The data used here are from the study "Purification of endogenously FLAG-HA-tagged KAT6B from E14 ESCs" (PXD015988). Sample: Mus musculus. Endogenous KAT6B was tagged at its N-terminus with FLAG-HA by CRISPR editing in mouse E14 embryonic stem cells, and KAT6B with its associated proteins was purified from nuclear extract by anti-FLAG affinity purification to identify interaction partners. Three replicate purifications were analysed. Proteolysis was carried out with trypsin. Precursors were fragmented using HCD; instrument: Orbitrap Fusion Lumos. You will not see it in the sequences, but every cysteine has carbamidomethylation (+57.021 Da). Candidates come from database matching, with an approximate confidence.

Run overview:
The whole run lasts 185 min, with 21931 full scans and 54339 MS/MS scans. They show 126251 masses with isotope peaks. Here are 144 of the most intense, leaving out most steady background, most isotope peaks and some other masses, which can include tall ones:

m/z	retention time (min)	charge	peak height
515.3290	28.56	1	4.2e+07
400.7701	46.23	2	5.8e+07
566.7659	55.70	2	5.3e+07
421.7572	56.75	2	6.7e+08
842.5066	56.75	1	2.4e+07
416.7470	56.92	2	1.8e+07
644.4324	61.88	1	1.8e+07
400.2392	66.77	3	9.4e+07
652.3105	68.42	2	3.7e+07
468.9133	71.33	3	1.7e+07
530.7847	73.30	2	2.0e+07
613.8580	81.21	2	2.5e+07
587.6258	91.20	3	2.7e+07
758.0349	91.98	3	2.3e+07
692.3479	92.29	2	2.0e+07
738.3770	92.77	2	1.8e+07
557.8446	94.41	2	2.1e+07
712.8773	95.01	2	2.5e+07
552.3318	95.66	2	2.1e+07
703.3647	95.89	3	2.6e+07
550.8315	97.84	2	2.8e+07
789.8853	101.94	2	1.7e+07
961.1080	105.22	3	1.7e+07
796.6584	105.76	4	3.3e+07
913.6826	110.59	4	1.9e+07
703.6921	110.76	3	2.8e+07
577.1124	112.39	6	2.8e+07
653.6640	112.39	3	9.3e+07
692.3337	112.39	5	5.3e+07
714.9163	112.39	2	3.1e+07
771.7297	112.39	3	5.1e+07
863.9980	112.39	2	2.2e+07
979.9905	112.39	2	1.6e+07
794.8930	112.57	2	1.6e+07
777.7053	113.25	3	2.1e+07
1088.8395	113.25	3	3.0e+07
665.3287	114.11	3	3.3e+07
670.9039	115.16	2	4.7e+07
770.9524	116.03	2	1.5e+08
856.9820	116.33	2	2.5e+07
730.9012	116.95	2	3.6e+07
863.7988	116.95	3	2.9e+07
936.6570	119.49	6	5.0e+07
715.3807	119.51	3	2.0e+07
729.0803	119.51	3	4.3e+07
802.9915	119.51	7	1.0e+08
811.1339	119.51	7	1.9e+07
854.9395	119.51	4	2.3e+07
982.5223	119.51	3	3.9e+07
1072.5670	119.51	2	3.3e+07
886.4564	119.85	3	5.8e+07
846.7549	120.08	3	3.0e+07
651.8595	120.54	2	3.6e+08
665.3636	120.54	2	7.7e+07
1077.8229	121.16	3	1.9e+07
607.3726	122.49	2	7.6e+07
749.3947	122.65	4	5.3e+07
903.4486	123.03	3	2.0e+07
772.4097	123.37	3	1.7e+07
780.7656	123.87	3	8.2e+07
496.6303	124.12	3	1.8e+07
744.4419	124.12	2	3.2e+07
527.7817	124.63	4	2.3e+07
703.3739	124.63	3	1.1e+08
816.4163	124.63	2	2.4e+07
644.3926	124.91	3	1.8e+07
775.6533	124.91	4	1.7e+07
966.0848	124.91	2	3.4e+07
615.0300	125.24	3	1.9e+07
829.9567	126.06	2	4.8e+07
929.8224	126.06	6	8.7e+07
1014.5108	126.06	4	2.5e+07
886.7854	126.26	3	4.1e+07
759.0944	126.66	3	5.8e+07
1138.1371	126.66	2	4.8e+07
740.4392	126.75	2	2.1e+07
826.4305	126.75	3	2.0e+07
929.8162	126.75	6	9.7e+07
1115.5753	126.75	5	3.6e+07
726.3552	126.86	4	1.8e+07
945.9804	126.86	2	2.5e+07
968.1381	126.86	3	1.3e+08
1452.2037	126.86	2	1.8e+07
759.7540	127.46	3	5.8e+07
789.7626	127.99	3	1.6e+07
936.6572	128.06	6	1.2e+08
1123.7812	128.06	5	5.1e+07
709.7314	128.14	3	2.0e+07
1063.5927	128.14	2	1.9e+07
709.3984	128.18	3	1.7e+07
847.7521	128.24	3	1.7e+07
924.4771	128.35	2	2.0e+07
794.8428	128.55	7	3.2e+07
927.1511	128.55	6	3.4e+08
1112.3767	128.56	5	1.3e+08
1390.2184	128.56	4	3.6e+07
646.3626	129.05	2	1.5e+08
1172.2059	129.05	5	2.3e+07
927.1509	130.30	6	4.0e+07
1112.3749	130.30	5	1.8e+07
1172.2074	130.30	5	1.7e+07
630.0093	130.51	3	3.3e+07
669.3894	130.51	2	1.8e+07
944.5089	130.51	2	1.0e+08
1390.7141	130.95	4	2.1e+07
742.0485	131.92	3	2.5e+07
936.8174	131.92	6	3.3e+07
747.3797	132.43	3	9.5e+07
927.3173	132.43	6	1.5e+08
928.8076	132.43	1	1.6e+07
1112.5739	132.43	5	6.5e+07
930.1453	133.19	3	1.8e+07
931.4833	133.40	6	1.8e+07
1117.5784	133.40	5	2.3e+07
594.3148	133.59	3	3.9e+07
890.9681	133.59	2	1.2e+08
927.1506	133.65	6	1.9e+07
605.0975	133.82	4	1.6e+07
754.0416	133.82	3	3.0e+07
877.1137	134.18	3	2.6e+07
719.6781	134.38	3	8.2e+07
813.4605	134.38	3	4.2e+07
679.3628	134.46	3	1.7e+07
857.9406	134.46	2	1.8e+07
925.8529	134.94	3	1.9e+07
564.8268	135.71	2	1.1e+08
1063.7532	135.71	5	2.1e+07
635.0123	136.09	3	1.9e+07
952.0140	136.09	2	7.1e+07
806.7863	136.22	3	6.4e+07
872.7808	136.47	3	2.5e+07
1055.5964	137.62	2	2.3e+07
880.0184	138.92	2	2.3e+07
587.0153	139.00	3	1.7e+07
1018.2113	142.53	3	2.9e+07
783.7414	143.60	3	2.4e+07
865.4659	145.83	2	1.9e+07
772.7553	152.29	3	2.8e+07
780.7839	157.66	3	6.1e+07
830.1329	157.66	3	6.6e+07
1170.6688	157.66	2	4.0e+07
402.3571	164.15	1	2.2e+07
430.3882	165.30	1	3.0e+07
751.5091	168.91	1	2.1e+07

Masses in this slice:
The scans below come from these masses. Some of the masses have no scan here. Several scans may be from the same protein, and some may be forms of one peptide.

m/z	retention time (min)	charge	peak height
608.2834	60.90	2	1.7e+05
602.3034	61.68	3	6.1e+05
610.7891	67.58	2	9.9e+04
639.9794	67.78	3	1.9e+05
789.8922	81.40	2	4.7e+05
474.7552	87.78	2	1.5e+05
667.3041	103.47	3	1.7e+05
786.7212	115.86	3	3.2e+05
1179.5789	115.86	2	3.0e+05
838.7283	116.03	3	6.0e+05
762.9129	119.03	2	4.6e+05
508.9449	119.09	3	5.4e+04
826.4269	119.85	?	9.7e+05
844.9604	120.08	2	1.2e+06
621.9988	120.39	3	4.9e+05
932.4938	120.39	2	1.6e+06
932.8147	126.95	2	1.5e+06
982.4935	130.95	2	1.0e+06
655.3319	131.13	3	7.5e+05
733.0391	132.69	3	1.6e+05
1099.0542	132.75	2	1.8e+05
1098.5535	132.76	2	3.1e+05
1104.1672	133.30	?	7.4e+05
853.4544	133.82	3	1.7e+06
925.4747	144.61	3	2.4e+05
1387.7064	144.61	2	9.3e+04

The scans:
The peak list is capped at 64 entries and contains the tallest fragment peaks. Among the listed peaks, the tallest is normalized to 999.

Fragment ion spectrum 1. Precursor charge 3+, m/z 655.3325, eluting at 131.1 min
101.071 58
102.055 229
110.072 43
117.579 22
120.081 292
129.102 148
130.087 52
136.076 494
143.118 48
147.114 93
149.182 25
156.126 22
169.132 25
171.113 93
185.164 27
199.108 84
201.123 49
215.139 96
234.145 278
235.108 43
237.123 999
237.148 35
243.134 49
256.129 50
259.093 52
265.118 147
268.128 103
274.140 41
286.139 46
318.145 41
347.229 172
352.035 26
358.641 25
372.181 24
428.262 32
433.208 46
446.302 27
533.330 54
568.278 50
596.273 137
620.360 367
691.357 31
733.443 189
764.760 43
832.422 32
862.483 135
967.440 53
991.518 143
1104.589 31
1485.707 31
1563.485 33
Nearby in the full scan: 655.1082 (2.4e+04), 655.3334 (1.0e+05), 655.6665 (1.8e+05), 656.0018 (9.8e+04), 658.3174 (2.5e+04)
Peak labels: 102.055 is imm(E) | 120.081 is imm(F) | 129.102 is y1-18 | 130.087 is y1-17 | 136.076 is imm(Y) | 147.114 is y1 | 171.113 is internal PT-28 | 199.108 is internal PT | 201.123 is internal IS | 215.139 is y4-17^2 | 234.145 is y2 | 235.108 is internal SF | 237.123 is a2 | 243.134 is internal LE | 256.129 is internal SSV-18 | 259.093 is internal EE | 265.118 is b2 | 268.128 is internal PTS-18 | 274.140 is internal SSV | 286.139 is internal PTS | 347.229 is y3 | 433.208 is internal PTSF | 446.302 is y4 | 533.330 is y5 | 596.273 is internal PTSFY | 620.360 is y6 | 733.443 is y7 | 862.483 is y8 | 991.518 is y9
Candidate sequences:
  TYPTSFYLEEISSVISK [0.99]
Source protein: Transcription elongation factor, mitochondrial (Tefm, Q5SSK3)

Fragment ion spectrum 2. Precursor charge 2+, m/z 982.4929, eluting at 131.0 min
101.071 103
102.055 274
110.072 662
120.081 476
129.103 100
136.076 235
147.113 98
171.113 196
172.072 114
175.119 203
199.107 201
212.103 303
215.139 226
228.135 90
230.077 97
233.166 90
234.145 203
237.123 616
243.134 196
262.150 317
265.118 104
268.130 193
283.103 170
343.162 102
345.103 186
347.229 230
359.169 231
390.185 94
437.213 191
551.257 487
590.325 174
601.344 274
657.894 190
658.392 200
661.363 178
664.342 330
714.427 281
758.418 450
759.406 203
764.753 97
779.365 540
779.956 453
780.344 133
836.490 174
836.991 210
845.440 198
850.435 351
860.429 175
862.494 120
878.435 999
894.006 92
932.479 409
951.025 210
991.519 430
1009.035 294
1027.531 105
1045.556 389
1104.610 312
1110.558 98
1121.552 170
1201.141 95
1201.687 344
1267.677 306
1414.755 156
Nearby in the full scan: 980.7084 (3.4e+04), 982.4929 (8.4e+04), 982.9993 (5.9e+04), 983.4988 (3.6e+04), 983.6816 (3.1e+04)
The same neutral mass as scan 1, at another charge and at about the same time. The peaks in common include scan 1's b2, y1, y2, y3, y8 and y9.
Peak labels: 102.055 is imm(E) | 120.081 is imm(F) | 129.103 is y1-18 | 136.076 is imm(Y) | 147.113 is y1 | 234.145 is y2 | 237.123 is a2 | 265.118 is b2 | 347.229 is y3 | 850.435 is y15^2 | 862.494 is y8 | 991.519 is y9 | 1104.610 is y10 | 1267.677 is y11 | 1414.755 is y12
Candidate sequences:
  TYPTSFYLEEISSVISK [0.99]
Source protein: Transcription elongation factor, mitochondrial (Tefm, Q5SSK3)

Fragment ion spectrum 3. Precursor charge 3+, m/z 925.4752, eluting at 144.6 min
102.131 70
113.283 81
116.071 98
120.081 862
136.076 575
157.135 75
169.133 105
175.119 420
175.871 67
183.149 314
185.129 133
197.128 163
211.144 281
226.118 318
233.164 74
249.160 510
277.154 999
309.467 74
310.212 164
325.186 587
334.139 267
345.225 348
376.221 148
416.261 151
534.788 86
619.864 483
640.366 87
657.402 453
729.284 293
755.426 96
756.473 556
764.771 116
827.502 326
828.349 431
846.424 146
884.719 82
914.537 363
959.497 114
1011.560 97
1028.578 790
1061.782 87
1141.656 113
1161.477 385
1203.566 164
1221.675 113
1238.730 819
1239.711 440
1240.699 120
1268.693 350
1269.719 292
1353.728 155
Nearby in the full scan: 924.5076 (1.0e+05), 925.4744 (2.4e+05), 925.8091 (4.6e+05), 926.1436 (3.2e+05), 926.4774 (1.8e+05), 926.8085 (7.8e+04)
Peak labels: 120.081 is imm(F) | 136.076 is imm(Y) | 157.135 is internal LA-28 | 169.133 is internal VP-28 | 175.119 is y1 | 183.149 is internal PL-28 | 185.129 is internal LA | 197.128 is internal VP | 211.144 is internal PL | 226.118 is internal PQ | 249.160 is a2 | 277.154 is b2 | 325.186 is internal VPQ | 334.139 is internal FAD | 345.225 is y3 | 376.221 is b3 | 416.261 is y4 | 619.864 is y12^2 | 640.366 is y6-17 | 657.402 is y6 | 729.284 is internal PQVCED | 756.473 is y7 | 827.502 is y8 | 914.537 is y9 | 1011.560 is y10-17 | 1028.578 is y10 | 1141.656 is y11 | 1203.566 is b10 | 1221.675 is y12-17 | 1238.730 is y12 | 1353.728 is y13
Candidate sequences:
  IYVPQVCEDVFADPLNSAVQLAGLR [0.99]
Source protein: Armadillo repeat-containing protein 10 (Armc10, Q9D0L7)

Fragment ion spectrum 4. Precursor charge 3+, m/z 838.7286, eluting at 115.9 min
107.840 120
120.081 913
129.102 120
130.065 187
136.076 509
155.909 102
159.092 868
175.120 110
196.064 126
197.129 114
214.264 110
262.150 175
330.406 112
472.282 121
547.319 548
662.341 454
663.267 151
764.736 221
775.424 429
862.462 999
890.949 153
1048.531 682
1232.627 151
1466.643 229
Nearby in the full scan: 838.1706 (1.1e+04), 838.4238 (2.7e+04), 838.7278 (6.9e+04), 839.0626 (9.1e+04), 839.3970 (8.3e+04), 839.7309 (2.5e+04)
Peak labels: 120.081 is imm(F) | 136.076 is imm(Y) | 159.092 is imm(W) | 175.120 is y1 | 262.150 is y2 | 547.319 is y5 | 662.341 is y6 | 775.424 is y7 | 862.462 is y8 | 1048.531 is y9 | 1466.643 is b13
Candidate sequences:
  SGESLHNCSYFALWSLDSVVSR [0.90]
Source protein: Protein ELYS (Ahctf1, Q8CJF7)

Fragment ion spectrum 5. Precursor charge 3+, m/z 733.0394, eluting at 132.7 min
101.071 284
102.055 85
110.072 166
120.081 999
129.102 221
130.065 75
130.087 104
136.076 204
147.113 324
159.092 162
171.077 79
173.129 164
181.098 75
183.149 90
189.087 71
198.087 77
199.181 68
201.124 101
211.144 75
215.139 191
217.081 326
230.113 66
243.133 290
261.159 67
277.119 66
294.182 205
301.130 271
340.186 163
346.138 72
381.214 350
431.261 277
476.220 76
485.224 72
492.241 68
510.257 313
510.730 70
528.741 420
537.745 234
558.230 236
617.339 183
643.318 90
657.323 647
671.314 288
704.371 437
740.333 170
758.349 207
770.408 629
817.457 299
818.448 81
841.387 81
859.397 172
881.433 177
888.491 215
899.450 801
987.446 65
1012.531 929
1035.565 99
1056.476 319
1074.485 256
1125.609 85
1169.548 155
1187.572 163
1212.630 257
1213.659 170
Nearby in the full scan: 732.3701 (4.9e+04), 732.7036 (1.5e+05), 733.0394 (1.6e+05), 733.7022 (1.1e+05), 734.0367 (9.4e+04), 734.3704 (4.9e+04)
Peak labels: 101.071 is imm(Q) | 102.055 is imm(E) | 120.081 is imm(F) | 129.102 is y1-18 | 130.087 is y1-17 | 147.113 is y1 | 159.092 is imm(W) | 189.087 is a2 | 217.081 is b2 | 340.186 is internal PIE | 431.261 is y4 | 510.257 is b5-18 | 617.339 is y5 | 704.371 is y6 | 817.457 is y7 | 888.491 is y8 | 1035.565 is y9
Candidate sequences:
  TDTPIESFPTAFAISWGQVK at M+2 [0.90]
Source protein: Protein ELYS (Ahctf1, Q8CJF7)

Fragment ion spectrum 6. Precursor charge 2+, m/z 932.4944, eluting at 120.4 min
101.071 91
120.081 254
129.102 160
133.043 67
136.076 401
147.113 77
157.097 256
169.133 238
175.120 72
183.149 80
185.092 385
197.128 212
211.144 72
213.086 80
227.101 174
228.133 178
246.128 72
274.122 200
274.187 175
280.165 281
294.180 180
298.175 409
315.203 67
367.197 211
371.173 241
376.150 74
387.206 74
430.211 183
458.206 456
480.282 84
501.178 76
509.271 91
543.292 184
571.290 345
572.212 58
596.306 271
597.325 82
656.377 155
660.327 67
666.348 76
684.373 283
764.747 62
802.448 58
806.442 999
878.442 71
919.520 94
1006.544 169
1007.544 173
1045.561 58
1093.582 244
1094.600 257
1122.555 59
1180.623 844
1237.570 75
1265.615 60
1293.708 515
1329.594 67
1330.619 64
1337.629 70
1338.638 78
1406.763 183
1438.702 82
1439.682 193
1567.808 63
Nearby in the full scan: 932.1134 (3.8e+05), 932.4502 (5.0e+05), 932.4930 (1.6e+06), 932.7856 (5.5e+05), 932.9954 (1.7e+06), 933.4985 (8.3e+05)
Peak labels: 101.071 is imm(Q) | 120.081 is imm(F) | 129.102 is y1-18 | 133.043 is imm(C(cam)) | 147.113 is y1 | 157.097 is a2 | 183.149 is internal PL-28 | 185.092 is b2 | 211.144 is internal PL | 246.128 is internal LC-28 | 274.122 is internal LC | 280.165 is b3-18 | 294.180 is y2 | 298.175 is b3 | 371.173 is internal PLC | 387.206 is internal LCL | 430.211 is a4 | 458.206 is b4 | 509.271 is y4 | 543.292 is a5 | 571.290 is b5 | 596.306 is y5 | 656.377 is a6 | 684.373 is b6 | 806.442 is y7 | 919.520 is y8 | 1006.544 is y9 | 1007.544 is y9 iso1 | 1093.582 is y10 | 1180.623 is y11 | 1293.708 is y12 | 1406.763 is y13
Candidate sequences:
  SPLCLLSSSLPLSSQFK [0.99]
Source protein: Protein ELYS (Ahctf1, Q8CJF7)

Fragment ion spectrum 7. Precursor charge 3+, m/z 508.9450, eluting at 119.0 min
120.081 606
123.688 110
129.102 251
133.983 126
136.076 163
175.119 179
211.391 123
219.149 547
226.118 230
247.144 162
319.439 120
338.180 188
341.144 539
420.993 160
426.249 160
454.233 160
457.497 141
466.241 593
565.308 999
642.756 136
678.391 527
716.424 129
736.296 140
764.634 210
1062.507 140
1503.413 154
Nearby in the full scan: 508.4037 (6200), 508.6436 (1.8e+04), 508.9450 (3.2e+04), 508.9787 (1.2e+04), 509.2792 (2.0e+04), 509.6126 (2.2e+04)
Peak labels: 120.081 is imm(F) | 136.076 is imm(Y) | 175.119 is y1 | 219.149 is a2 | 226.118 is internal PQ | 247.144 is b2 | 338.180 is y2 | 341.144 is internal PQD | 466.241 is y3 | 565.308 is y4 | 678.391 is y5
Candidate sequences:
  VFFPQDLLVQYR [0.99]
Source protein: Transcription elongation factor, mitochondrial (Tefm, Q5SSK3)

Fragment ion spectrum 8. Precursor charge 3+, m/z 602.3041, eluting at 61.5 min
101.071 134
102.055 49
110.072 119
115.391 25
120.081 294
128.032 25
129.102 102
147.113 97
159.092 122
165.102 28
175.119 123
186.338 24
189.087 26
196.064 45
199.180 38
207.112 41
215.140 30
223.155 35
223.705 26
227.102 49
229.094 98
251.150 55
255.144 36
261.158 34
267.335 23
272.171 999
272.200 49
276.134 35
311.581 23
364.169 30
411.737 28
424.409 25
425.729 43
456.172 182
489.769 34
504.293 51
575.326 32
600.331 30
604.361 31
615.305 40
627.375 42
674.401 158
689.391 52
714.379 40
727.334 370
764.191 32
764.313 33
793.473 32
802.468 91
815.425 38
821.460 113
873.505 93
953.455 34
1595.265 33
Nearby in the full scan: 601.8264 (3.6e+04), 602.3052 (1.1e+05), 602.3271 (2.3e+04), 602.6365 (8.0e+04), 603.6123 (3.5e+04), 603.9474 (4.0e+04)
Peak labels: 101.071 is imm(Q) | 102.055 is imm(E) | 110.072 is imm(H) | 120.081 is imm(F) | 175.119 is y1 | 227.102 is internal EP | 255.144 is y2-17 | 272.171 is y2 | 276.134 is internal FQ | 364.169 is y6^2 | 456.172 is internal PEND | 504.293 is b5 | 575.326 is internal PVHAVA | 674.401 is b7 | 727.334 is y6 | 793.473 is a8 | 821.460 is b8
Candidate sequences:
  VPVHAVAFQEPENDPR [0.90]
Source protein: Protein ELYS (Ahctf1, Q8CJF7)

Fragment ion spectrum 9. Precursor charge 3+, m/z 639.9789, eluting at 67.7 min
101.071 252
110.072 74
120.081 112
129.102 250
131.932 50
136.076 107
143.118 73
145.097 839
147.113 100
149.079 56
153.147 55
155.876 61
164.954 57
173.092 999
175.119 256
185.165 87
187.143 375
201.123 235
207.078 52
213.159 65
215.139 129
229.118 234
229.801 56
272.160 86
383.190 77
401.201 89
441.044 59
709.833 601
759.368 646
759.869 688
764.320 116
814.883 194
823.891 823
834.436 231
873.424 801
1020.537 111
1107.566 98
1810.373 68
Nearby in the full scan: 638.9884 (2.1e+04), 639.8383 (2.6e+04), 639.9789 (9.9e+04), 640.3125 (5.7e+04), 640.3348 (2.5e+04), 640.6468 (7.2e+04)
Peak labels: 145.097 is a2 | 173.092 is b2 | 175.119 is y1 | 201.123 is internal SI | 229.118 is internal VE | 272.160 is b3 | 383.190 is b4-18 | 401.201 is b4 | 709.833 is y11^2 | 759.368 is y12^2 | 759.869 is y12^2 iso1 | 814.883 is y13-18^2 | 823.891 is y13^2 | 873.424 is y14^2
Candidate sequences:
  TAVEVCNSILCPENRR [0.90]
Source protein: Transcription elongation factor, mitochondrial (Tefm, Q5SSK3)

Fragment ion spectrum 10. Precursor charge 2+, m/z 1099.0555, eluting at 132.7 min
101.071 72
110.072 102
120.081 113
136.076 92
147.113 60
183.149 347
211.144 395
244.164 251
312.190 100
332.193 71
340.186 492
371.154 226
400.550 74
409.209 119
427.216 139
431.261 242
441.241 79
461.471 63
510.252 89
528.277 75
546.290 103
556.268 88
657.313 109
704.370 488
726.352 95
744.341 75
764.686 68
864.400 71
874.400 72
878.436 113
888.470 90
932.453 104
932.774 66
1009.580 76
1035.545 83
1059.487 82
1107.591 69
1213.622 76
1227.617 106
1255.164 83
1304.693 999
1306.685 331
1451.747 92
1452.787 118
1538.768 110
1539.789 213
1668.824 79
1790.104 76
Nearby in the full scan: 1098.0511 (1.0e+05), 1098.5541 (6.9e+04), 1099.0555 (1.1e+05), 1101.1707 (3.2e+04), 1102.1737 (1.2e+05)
Peak labels: 101.071 is imm(Q) | 120.081 is imm(F) | 147.113 is y1 | 312.190 is internal TPI | 332.193 is internal FAI | 340.186 is internal PIE | 427.216 is internal DTPI | 431.261 is y4 | 510.252 is b5-18 | 657.313 is b6 | 704.370 is y6 | 744.341 is b7 | 1035.545 is y9 | 1304.693 is y12 | 1451.747 is y13
Candidate sequences:
  TDTPIESFPTAFAISWGQVK at M+2 [0.90]
Source protein: Protein ELYS (Ahctf1, Q8CJF7)

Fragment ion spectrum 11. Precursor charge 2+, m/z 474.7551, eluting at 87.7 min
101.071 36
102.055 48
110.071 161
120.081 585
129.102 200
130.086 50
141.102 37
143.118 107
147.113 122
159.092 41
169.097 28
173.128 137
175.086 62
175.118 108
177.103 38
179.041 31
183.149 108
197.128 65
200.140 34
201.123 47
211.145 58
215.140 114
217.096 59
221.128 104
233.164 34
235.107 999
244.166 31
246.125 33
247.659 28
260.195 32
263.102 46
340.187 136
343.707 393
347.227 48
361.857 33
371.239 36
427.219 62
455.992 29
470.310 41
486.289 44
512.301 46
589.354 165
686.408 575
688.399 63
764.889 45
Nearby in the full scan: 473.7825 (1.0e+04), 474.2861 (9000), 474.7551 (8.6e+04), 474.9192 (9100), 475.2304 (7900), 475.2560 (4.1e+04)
Peak labels: 102.055 is imm(E) | 120.081 is imm(F) | 129.102 is y1-18 | 130.086 is y1-17 | 147.113 is y1 | 173.128 is internal SI-28 | 183.149 is internal PL-28 | 201.123 is internal SI | 211.145 is internal PL | 235.107 is a2 | 260.195 is y2 | 263.102 is b2 | 340.187 is internal PLE | 343.707 is y6^2 | 347.227 is y3 | 427.219 is internal PLES | 589.354 is y5 | 686.408 is y6
Candidate sequences:
  DFPLESIK [0.98]
Source protein: Pinin (Pnn, O35691)

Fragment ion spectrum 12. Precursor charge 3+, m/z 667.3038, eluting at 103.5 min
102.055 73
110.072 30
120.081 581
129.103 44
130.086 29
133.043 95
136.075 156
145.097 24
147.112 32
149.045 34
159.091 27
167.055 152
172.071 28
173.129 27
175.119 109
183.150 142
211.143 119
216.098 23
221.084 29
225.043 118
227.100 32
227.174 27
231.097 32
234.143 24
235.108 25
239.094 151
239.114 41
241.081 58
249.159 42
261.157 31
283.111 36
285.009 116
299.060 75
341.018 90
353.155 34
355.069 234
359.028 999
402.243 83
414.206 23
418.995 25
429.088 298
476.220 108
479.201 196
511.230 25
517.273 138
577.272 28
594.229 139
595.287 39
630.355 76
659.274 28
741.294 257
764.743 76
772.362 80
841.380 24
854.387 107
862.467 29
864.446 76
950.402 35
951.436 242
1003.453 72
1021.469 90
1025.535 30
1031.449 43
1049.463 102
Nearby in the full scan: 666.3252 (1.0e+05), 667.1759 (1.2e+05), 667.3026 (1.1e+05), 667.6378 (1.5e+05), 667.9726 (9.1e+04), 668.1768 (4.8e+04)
Peak labels: 102.055 is a1 | 120.081 is imm(F) | 133.043 is imm(C(cam)) | 175.119 is y1 | 231.097 is a2 | 241.081 is b2-18 | 476.220 is y8^2 | 479.201 is y4 | 594.229 is y5 | 659.274 is b5-18 | 741.294 is y6 | 772.362 is b6-18 | 854.387 is y7 | 950.402 is b7 | 951.436 is y8 | 1021.469 is a8 | 1031.449 is b8-18 | 1049.463 is b8
Candidate sequences:
  EEFDRLCVPLFDGSCR [0.90]
Source protein: Protein ELYS (Ahctf1, Q8CJF7)

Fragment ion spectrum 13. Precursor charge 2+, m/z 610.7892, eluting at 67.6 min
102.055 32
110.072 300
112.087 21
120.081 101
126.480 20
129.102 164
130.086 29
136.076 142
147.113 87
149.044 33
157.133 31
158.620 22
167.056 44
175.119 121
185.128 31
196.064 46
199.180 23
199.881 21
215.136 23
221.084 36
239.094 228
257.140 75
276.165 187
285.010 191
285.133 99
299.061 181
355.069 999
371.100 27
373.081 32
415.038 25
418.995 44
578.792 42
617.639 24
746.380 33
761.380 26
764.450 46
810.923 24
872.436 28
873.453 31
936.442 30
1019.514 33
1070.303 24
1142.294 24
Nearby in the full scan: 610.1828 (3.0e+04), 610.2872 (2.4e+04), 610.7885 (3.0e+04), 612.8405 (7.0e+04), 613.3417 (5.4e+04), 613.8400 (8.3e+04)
Peak labels: 110.072 is imm(H) | 112.087 is imm(R-17) | 120.081 is imm(F) | 175.119 is y1 | 257.140 is a2 | 276.165 is y2 | 285.133 is b2 | 578.792 is precursor-64^2 | 936.442 is y8 | 1019.514 is y9-64
Candidate sequences:
  HFDLM[Oxidation]IGDTR [0.90]
Source protein: Transcription elongation factor, mitochondrial (Tefm, Q5SSK3)

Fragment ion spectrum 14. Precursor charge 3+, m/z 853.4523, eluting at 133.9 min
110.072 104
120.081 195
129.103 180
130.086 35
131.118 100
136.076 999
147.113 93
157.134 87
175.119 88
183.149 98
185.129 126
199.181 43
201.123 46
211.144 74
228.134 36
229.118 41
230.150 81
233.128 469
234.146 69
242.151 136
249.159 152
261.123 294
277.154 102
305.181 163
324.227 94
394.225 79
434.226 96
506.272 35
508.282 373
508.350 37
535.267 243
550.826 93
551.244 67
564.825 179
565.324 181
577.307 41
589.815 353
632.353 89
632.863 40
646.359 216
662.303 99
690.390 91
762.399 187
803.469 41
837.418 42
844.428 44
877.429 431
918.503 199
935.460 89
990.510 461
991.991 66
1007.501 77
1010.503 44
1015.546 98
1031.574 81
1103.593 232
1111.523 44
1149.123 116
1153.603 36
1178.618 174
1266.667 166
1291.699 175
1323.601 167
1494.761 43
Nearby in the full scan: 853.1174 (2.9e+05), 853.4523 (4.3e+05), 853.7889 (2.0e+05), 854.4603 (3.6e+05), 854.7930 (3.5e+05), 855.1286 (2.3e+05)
Peak labels: 110.072 is imm(H) | 129.103 is y1-18 | 130.086 is y1-17 | 136.076 is imm(Y) | 147.113 is y1 | 157.134 is internal AL-28 | 185.129 is internal AL | 201.123 is internal SI | 228.134 is internal NI | 229.118 is internal LD | 233.128 is a2 | 234.146 is y2 | 249.159 is internal IY-28 | 261.123 is b2 | 277.154 is internal IY | 305.181 is y3 | 434.226 is y4 | 506.272 is internal PASIH | 535.267 is y5 | 577.307 is internal PASIHA | 589.815 is b11^2 | 646.359 is b12^2 | 762.399 is y7 | 837.418 is b8 | 877.429 is y8 | 990.510 is y9 | 1103.593 is y10 | 1149.123 is y21^2 | 1153.603 is b21-18^2 | 1178.618 is b11 | 1266.667 is y11 | 1291.699 is b12 | 1494.761 is y13
Candidate sequences:
  YPPASIHALLDIYLLDNITEASK at M+1 [0.99]
Source protein: Protein ELYS (Ahctf1, Q8CJF7)

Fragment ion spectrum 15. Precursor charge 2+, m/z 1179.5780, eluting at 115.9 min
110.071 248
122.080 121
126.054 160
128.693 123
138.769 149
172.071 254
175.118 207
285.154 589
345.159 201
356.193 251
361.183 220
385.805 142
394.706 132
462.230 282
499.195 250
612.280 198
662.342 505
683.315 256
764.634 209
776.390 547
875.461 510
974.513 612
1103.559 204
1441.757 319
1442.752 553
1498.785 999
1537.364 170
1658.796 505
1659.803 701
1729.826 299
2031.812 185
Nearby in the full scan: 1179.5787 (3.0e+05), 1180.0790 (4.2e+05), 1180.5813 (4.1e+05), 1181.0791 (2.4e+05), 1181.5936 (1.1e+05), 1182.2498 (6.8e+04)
Peak labels: 172.071 is b2 | 175.118 is y1 | 285.154 is b3 | 345.159 is internal LAC | 356.193 is b4 | 361.183 is y3 | 462.230 is y4 | 499.195 is b5-17 | 612.280 is b6-17 | 662.342 is y6 | 683.315 is b7-17 | 776.390 is y7 | 875.461 is y8 | 974.513 is y9 | 1103.559 is y10 | 1441.757 is y13 | 1442.752 is y13 iso1 | 1498.785 is y14 | 1658.796 is y15 | 1659.803 is y15 iso1 | 1729.826 is y16
Candidate sequences:
  NGLACLACGPQLEVVNSLTGER [0.99]
Source protein: Protein ELYS (Ahctf1, Q8CJF7)

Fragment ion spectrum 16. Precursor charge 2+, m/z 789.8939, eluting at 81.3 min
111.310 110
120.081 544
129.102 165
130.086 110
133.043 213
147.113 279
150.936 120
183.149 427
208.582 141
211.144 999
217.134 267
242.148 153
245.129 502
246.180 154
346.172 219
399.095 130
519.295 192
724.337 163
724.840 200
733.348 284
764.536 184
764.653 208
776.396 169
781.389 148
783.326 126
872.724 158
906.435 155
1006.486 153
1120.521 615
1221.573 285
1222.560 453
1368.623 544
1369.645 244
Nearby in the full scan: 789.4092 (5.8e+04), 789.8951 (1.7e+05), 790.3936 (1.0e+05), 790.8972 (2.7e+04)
Peak labels: 120.081 is imm(F) | 129.102 is y1-18 | 130.086 is y1-17 | 133.043 is imm(C(cam)) | 147.113 is y1 | 183.149 is a2 | 211.144 is b2 | 217.134 is internal PF-28 | 245.129 is internal PF | 246.180 is y2 | 346.172 is internal PFT | 519.295 is y4 | 724.840 is y12-17^2 | 733.348 is y12^2 | 776.396 is y6 | 1006.486 is y8 | 1120.521 is y9 | 1221.573 is y10
Candidate sequences:
  LPFTNTEQECLVK [0.99]
Source protein: Protein ELYS (Ahctf1, Q8CJF7)

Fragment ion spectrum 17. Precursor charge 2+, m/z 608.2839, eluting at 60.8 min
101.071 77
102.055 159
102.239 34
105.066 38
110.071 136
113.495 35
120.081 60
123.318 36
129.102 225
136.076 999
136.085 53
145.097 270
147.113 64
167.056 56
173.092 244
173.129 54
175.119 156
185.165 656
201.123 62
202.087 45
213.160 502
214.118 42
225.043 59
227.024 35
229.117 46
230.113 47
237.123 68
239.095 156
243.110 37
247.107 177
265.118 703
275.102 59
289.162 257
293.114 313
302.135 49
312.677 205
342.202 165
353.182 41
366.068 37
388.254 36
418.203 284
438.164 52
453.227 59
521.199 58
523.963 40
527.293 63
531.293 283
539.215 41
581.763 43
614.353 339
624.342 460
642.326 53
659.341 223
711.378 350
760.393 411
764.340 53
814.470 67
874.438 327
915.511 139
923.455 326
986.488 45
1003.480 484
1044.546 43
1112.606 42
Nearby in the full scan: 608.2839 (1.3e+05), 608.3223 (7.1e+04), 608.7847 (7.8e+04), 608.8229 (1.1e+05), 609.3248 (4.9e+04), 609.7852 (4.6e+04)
Peak labels: 101.071 is imm(Q) | 102.055 is a1 | 136.076 is imm(Y) | 175.119 is y1 | 230.113 is internal TQ | 265.118 is a2 | 275.102 is b2-18 | 289.162 is y3 | 293.114 is b2 | 418.203 is y4 | 438.164 is b3-18 | 453.227 is y8-18^2 | 531.293 is y5 | 539.215 is b4-18 | 642.326 is y6-17 | 659.341 is y6 | 760.393 is y7 | 923.455 is y8
Candidate sequences:
  EYYTQLEGGR [0.99]
Source protein: Protein ELYS (Ahctf1, Q8CJF7)
Another precursor seems to contribute: IVEYSPPSAPR/2 at m/z 608.32, with 213.160 is b2 | 342.202 is b3 | 527.293 is y5 | 624.342 is y6 | 711.378 is y7 | 874.438 is y8 | 1003.480 is y9

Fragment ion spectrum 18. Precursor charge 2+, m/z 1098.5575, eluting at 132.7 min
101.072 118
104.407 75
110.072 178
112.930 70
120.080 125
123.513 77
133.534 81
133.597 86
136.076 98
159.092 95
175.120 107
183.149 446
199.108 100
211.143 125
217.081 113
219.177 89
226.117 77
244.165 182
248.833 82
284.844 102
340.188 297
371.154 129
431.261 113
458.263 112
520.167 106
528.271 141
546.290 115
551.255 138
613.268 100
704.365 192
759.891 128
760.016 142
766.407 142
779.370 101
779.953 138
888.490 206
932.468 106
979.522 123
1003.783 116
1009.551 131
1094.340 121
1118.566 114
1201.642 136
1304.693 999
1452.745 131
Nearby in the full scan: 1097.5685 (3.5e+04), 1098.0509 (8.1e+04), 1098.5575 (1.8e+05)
Peak labels: 101.072 is imm(Q) | 120.080 is imm(F) | 159.092 is imm(W) | 217.081 is b2 | 340.188 is internal PIE | 431.261 is y4 | 528.271 is b5 | 704.365 is y6 | 888.490 is y8 | 1304.693 is y12
Candidate sequences:
  TDTPIESFPTAFAISWGQVK at M+1 [0.80]
Source protein: Protein ELYS (Ahctf1, Q8CJF7), if the peptide is right

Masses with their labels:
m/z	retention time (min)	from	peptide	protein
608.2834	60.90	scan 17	EYYTQLEGGR	Ahctf1
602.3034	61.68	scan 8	VPVHAVAFQEPENDPR	Ahctf1
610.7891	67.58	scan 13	HFDLM[Oxidation]IGDTR	Tefm
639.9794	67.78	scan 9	TAVEVCNSILCPENRR	Tefm
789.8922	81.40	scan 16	LPFTNTEQECLVK	Ahctf1
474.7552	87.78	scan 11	DFPLESIK	Pnn
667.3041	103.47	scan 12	EEFDRLCVPLFDGSCR	Ahctf1
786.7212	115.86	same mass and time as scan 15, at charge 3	NGLACLACGPQLEVVNSLTGER	Ahctf1
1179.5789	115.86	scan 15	NGLACLACGPQLEVVNSLTGER	Ahctf1
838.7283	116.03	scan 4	SGESLHNCSYFALWSLDSVVSR	Ahctf1
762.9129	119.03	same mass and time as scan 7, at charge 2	VFFPQDLLVQYR	Tefm
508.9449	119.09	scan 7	VFFPQDLLVQYR	Tefm
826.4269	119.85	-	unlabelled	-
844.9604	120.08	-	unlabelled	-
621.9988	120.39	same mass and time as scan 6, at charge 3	SPLCLLSSSLPLSSQFK	Ahctf1
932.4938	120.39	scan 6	SPLCLLSSSLPLSSQFK	Ahctf1
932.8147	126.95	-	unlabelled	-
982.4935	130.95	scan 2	TYPTSFYLEEISSVISK	Tefm
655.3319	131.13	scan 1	TYPTSFYLEEISSVISK	Tefm
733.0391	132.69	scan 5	TDTPIESFPTAFAISWGQVK at M+2	Ahctf1
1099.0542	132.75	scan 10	TDTPIESFPTAFAISWGQVK at M+2	Ahctf1
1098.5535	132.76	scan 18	TDTPIESFPTAFAISWGQVK at M+1 (uncertain)	Ahctf1, if the peptide is right
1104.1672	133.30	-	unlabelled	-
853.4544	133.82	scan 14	YPPASIHALLDIYLLDNITEASK at M+1	Ahctf1
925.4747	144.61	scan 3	IYVPQVCEDVFADPLNSAVQLAGLR	Armc10
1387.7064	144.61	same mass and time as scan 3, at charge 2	IYVPQVCEDVFADPLNSAVQLAGLR	Armc10

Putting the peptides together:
- Scans 1, 2, 7, 9 and 13: 4 peptides of Transcription elongation factor, mitochondrial (Tefm, Q5SSK3). These scans cover residues 128-143, 208-224, 286-295 and 317-328 of its 364 residues.
- Scans 4, 5, 6, 8, 10, 12, 14, 15, 16 and 17: 9 peptides of Protein ELYS (Ahctf1, Q8CJF7). These scans cover residues 43-64, 255-280, 418-439, 596-611, 750-772, 791-810, 928-940 and 1142-1158 of its 2243 residues. Scan 18 may belong here too.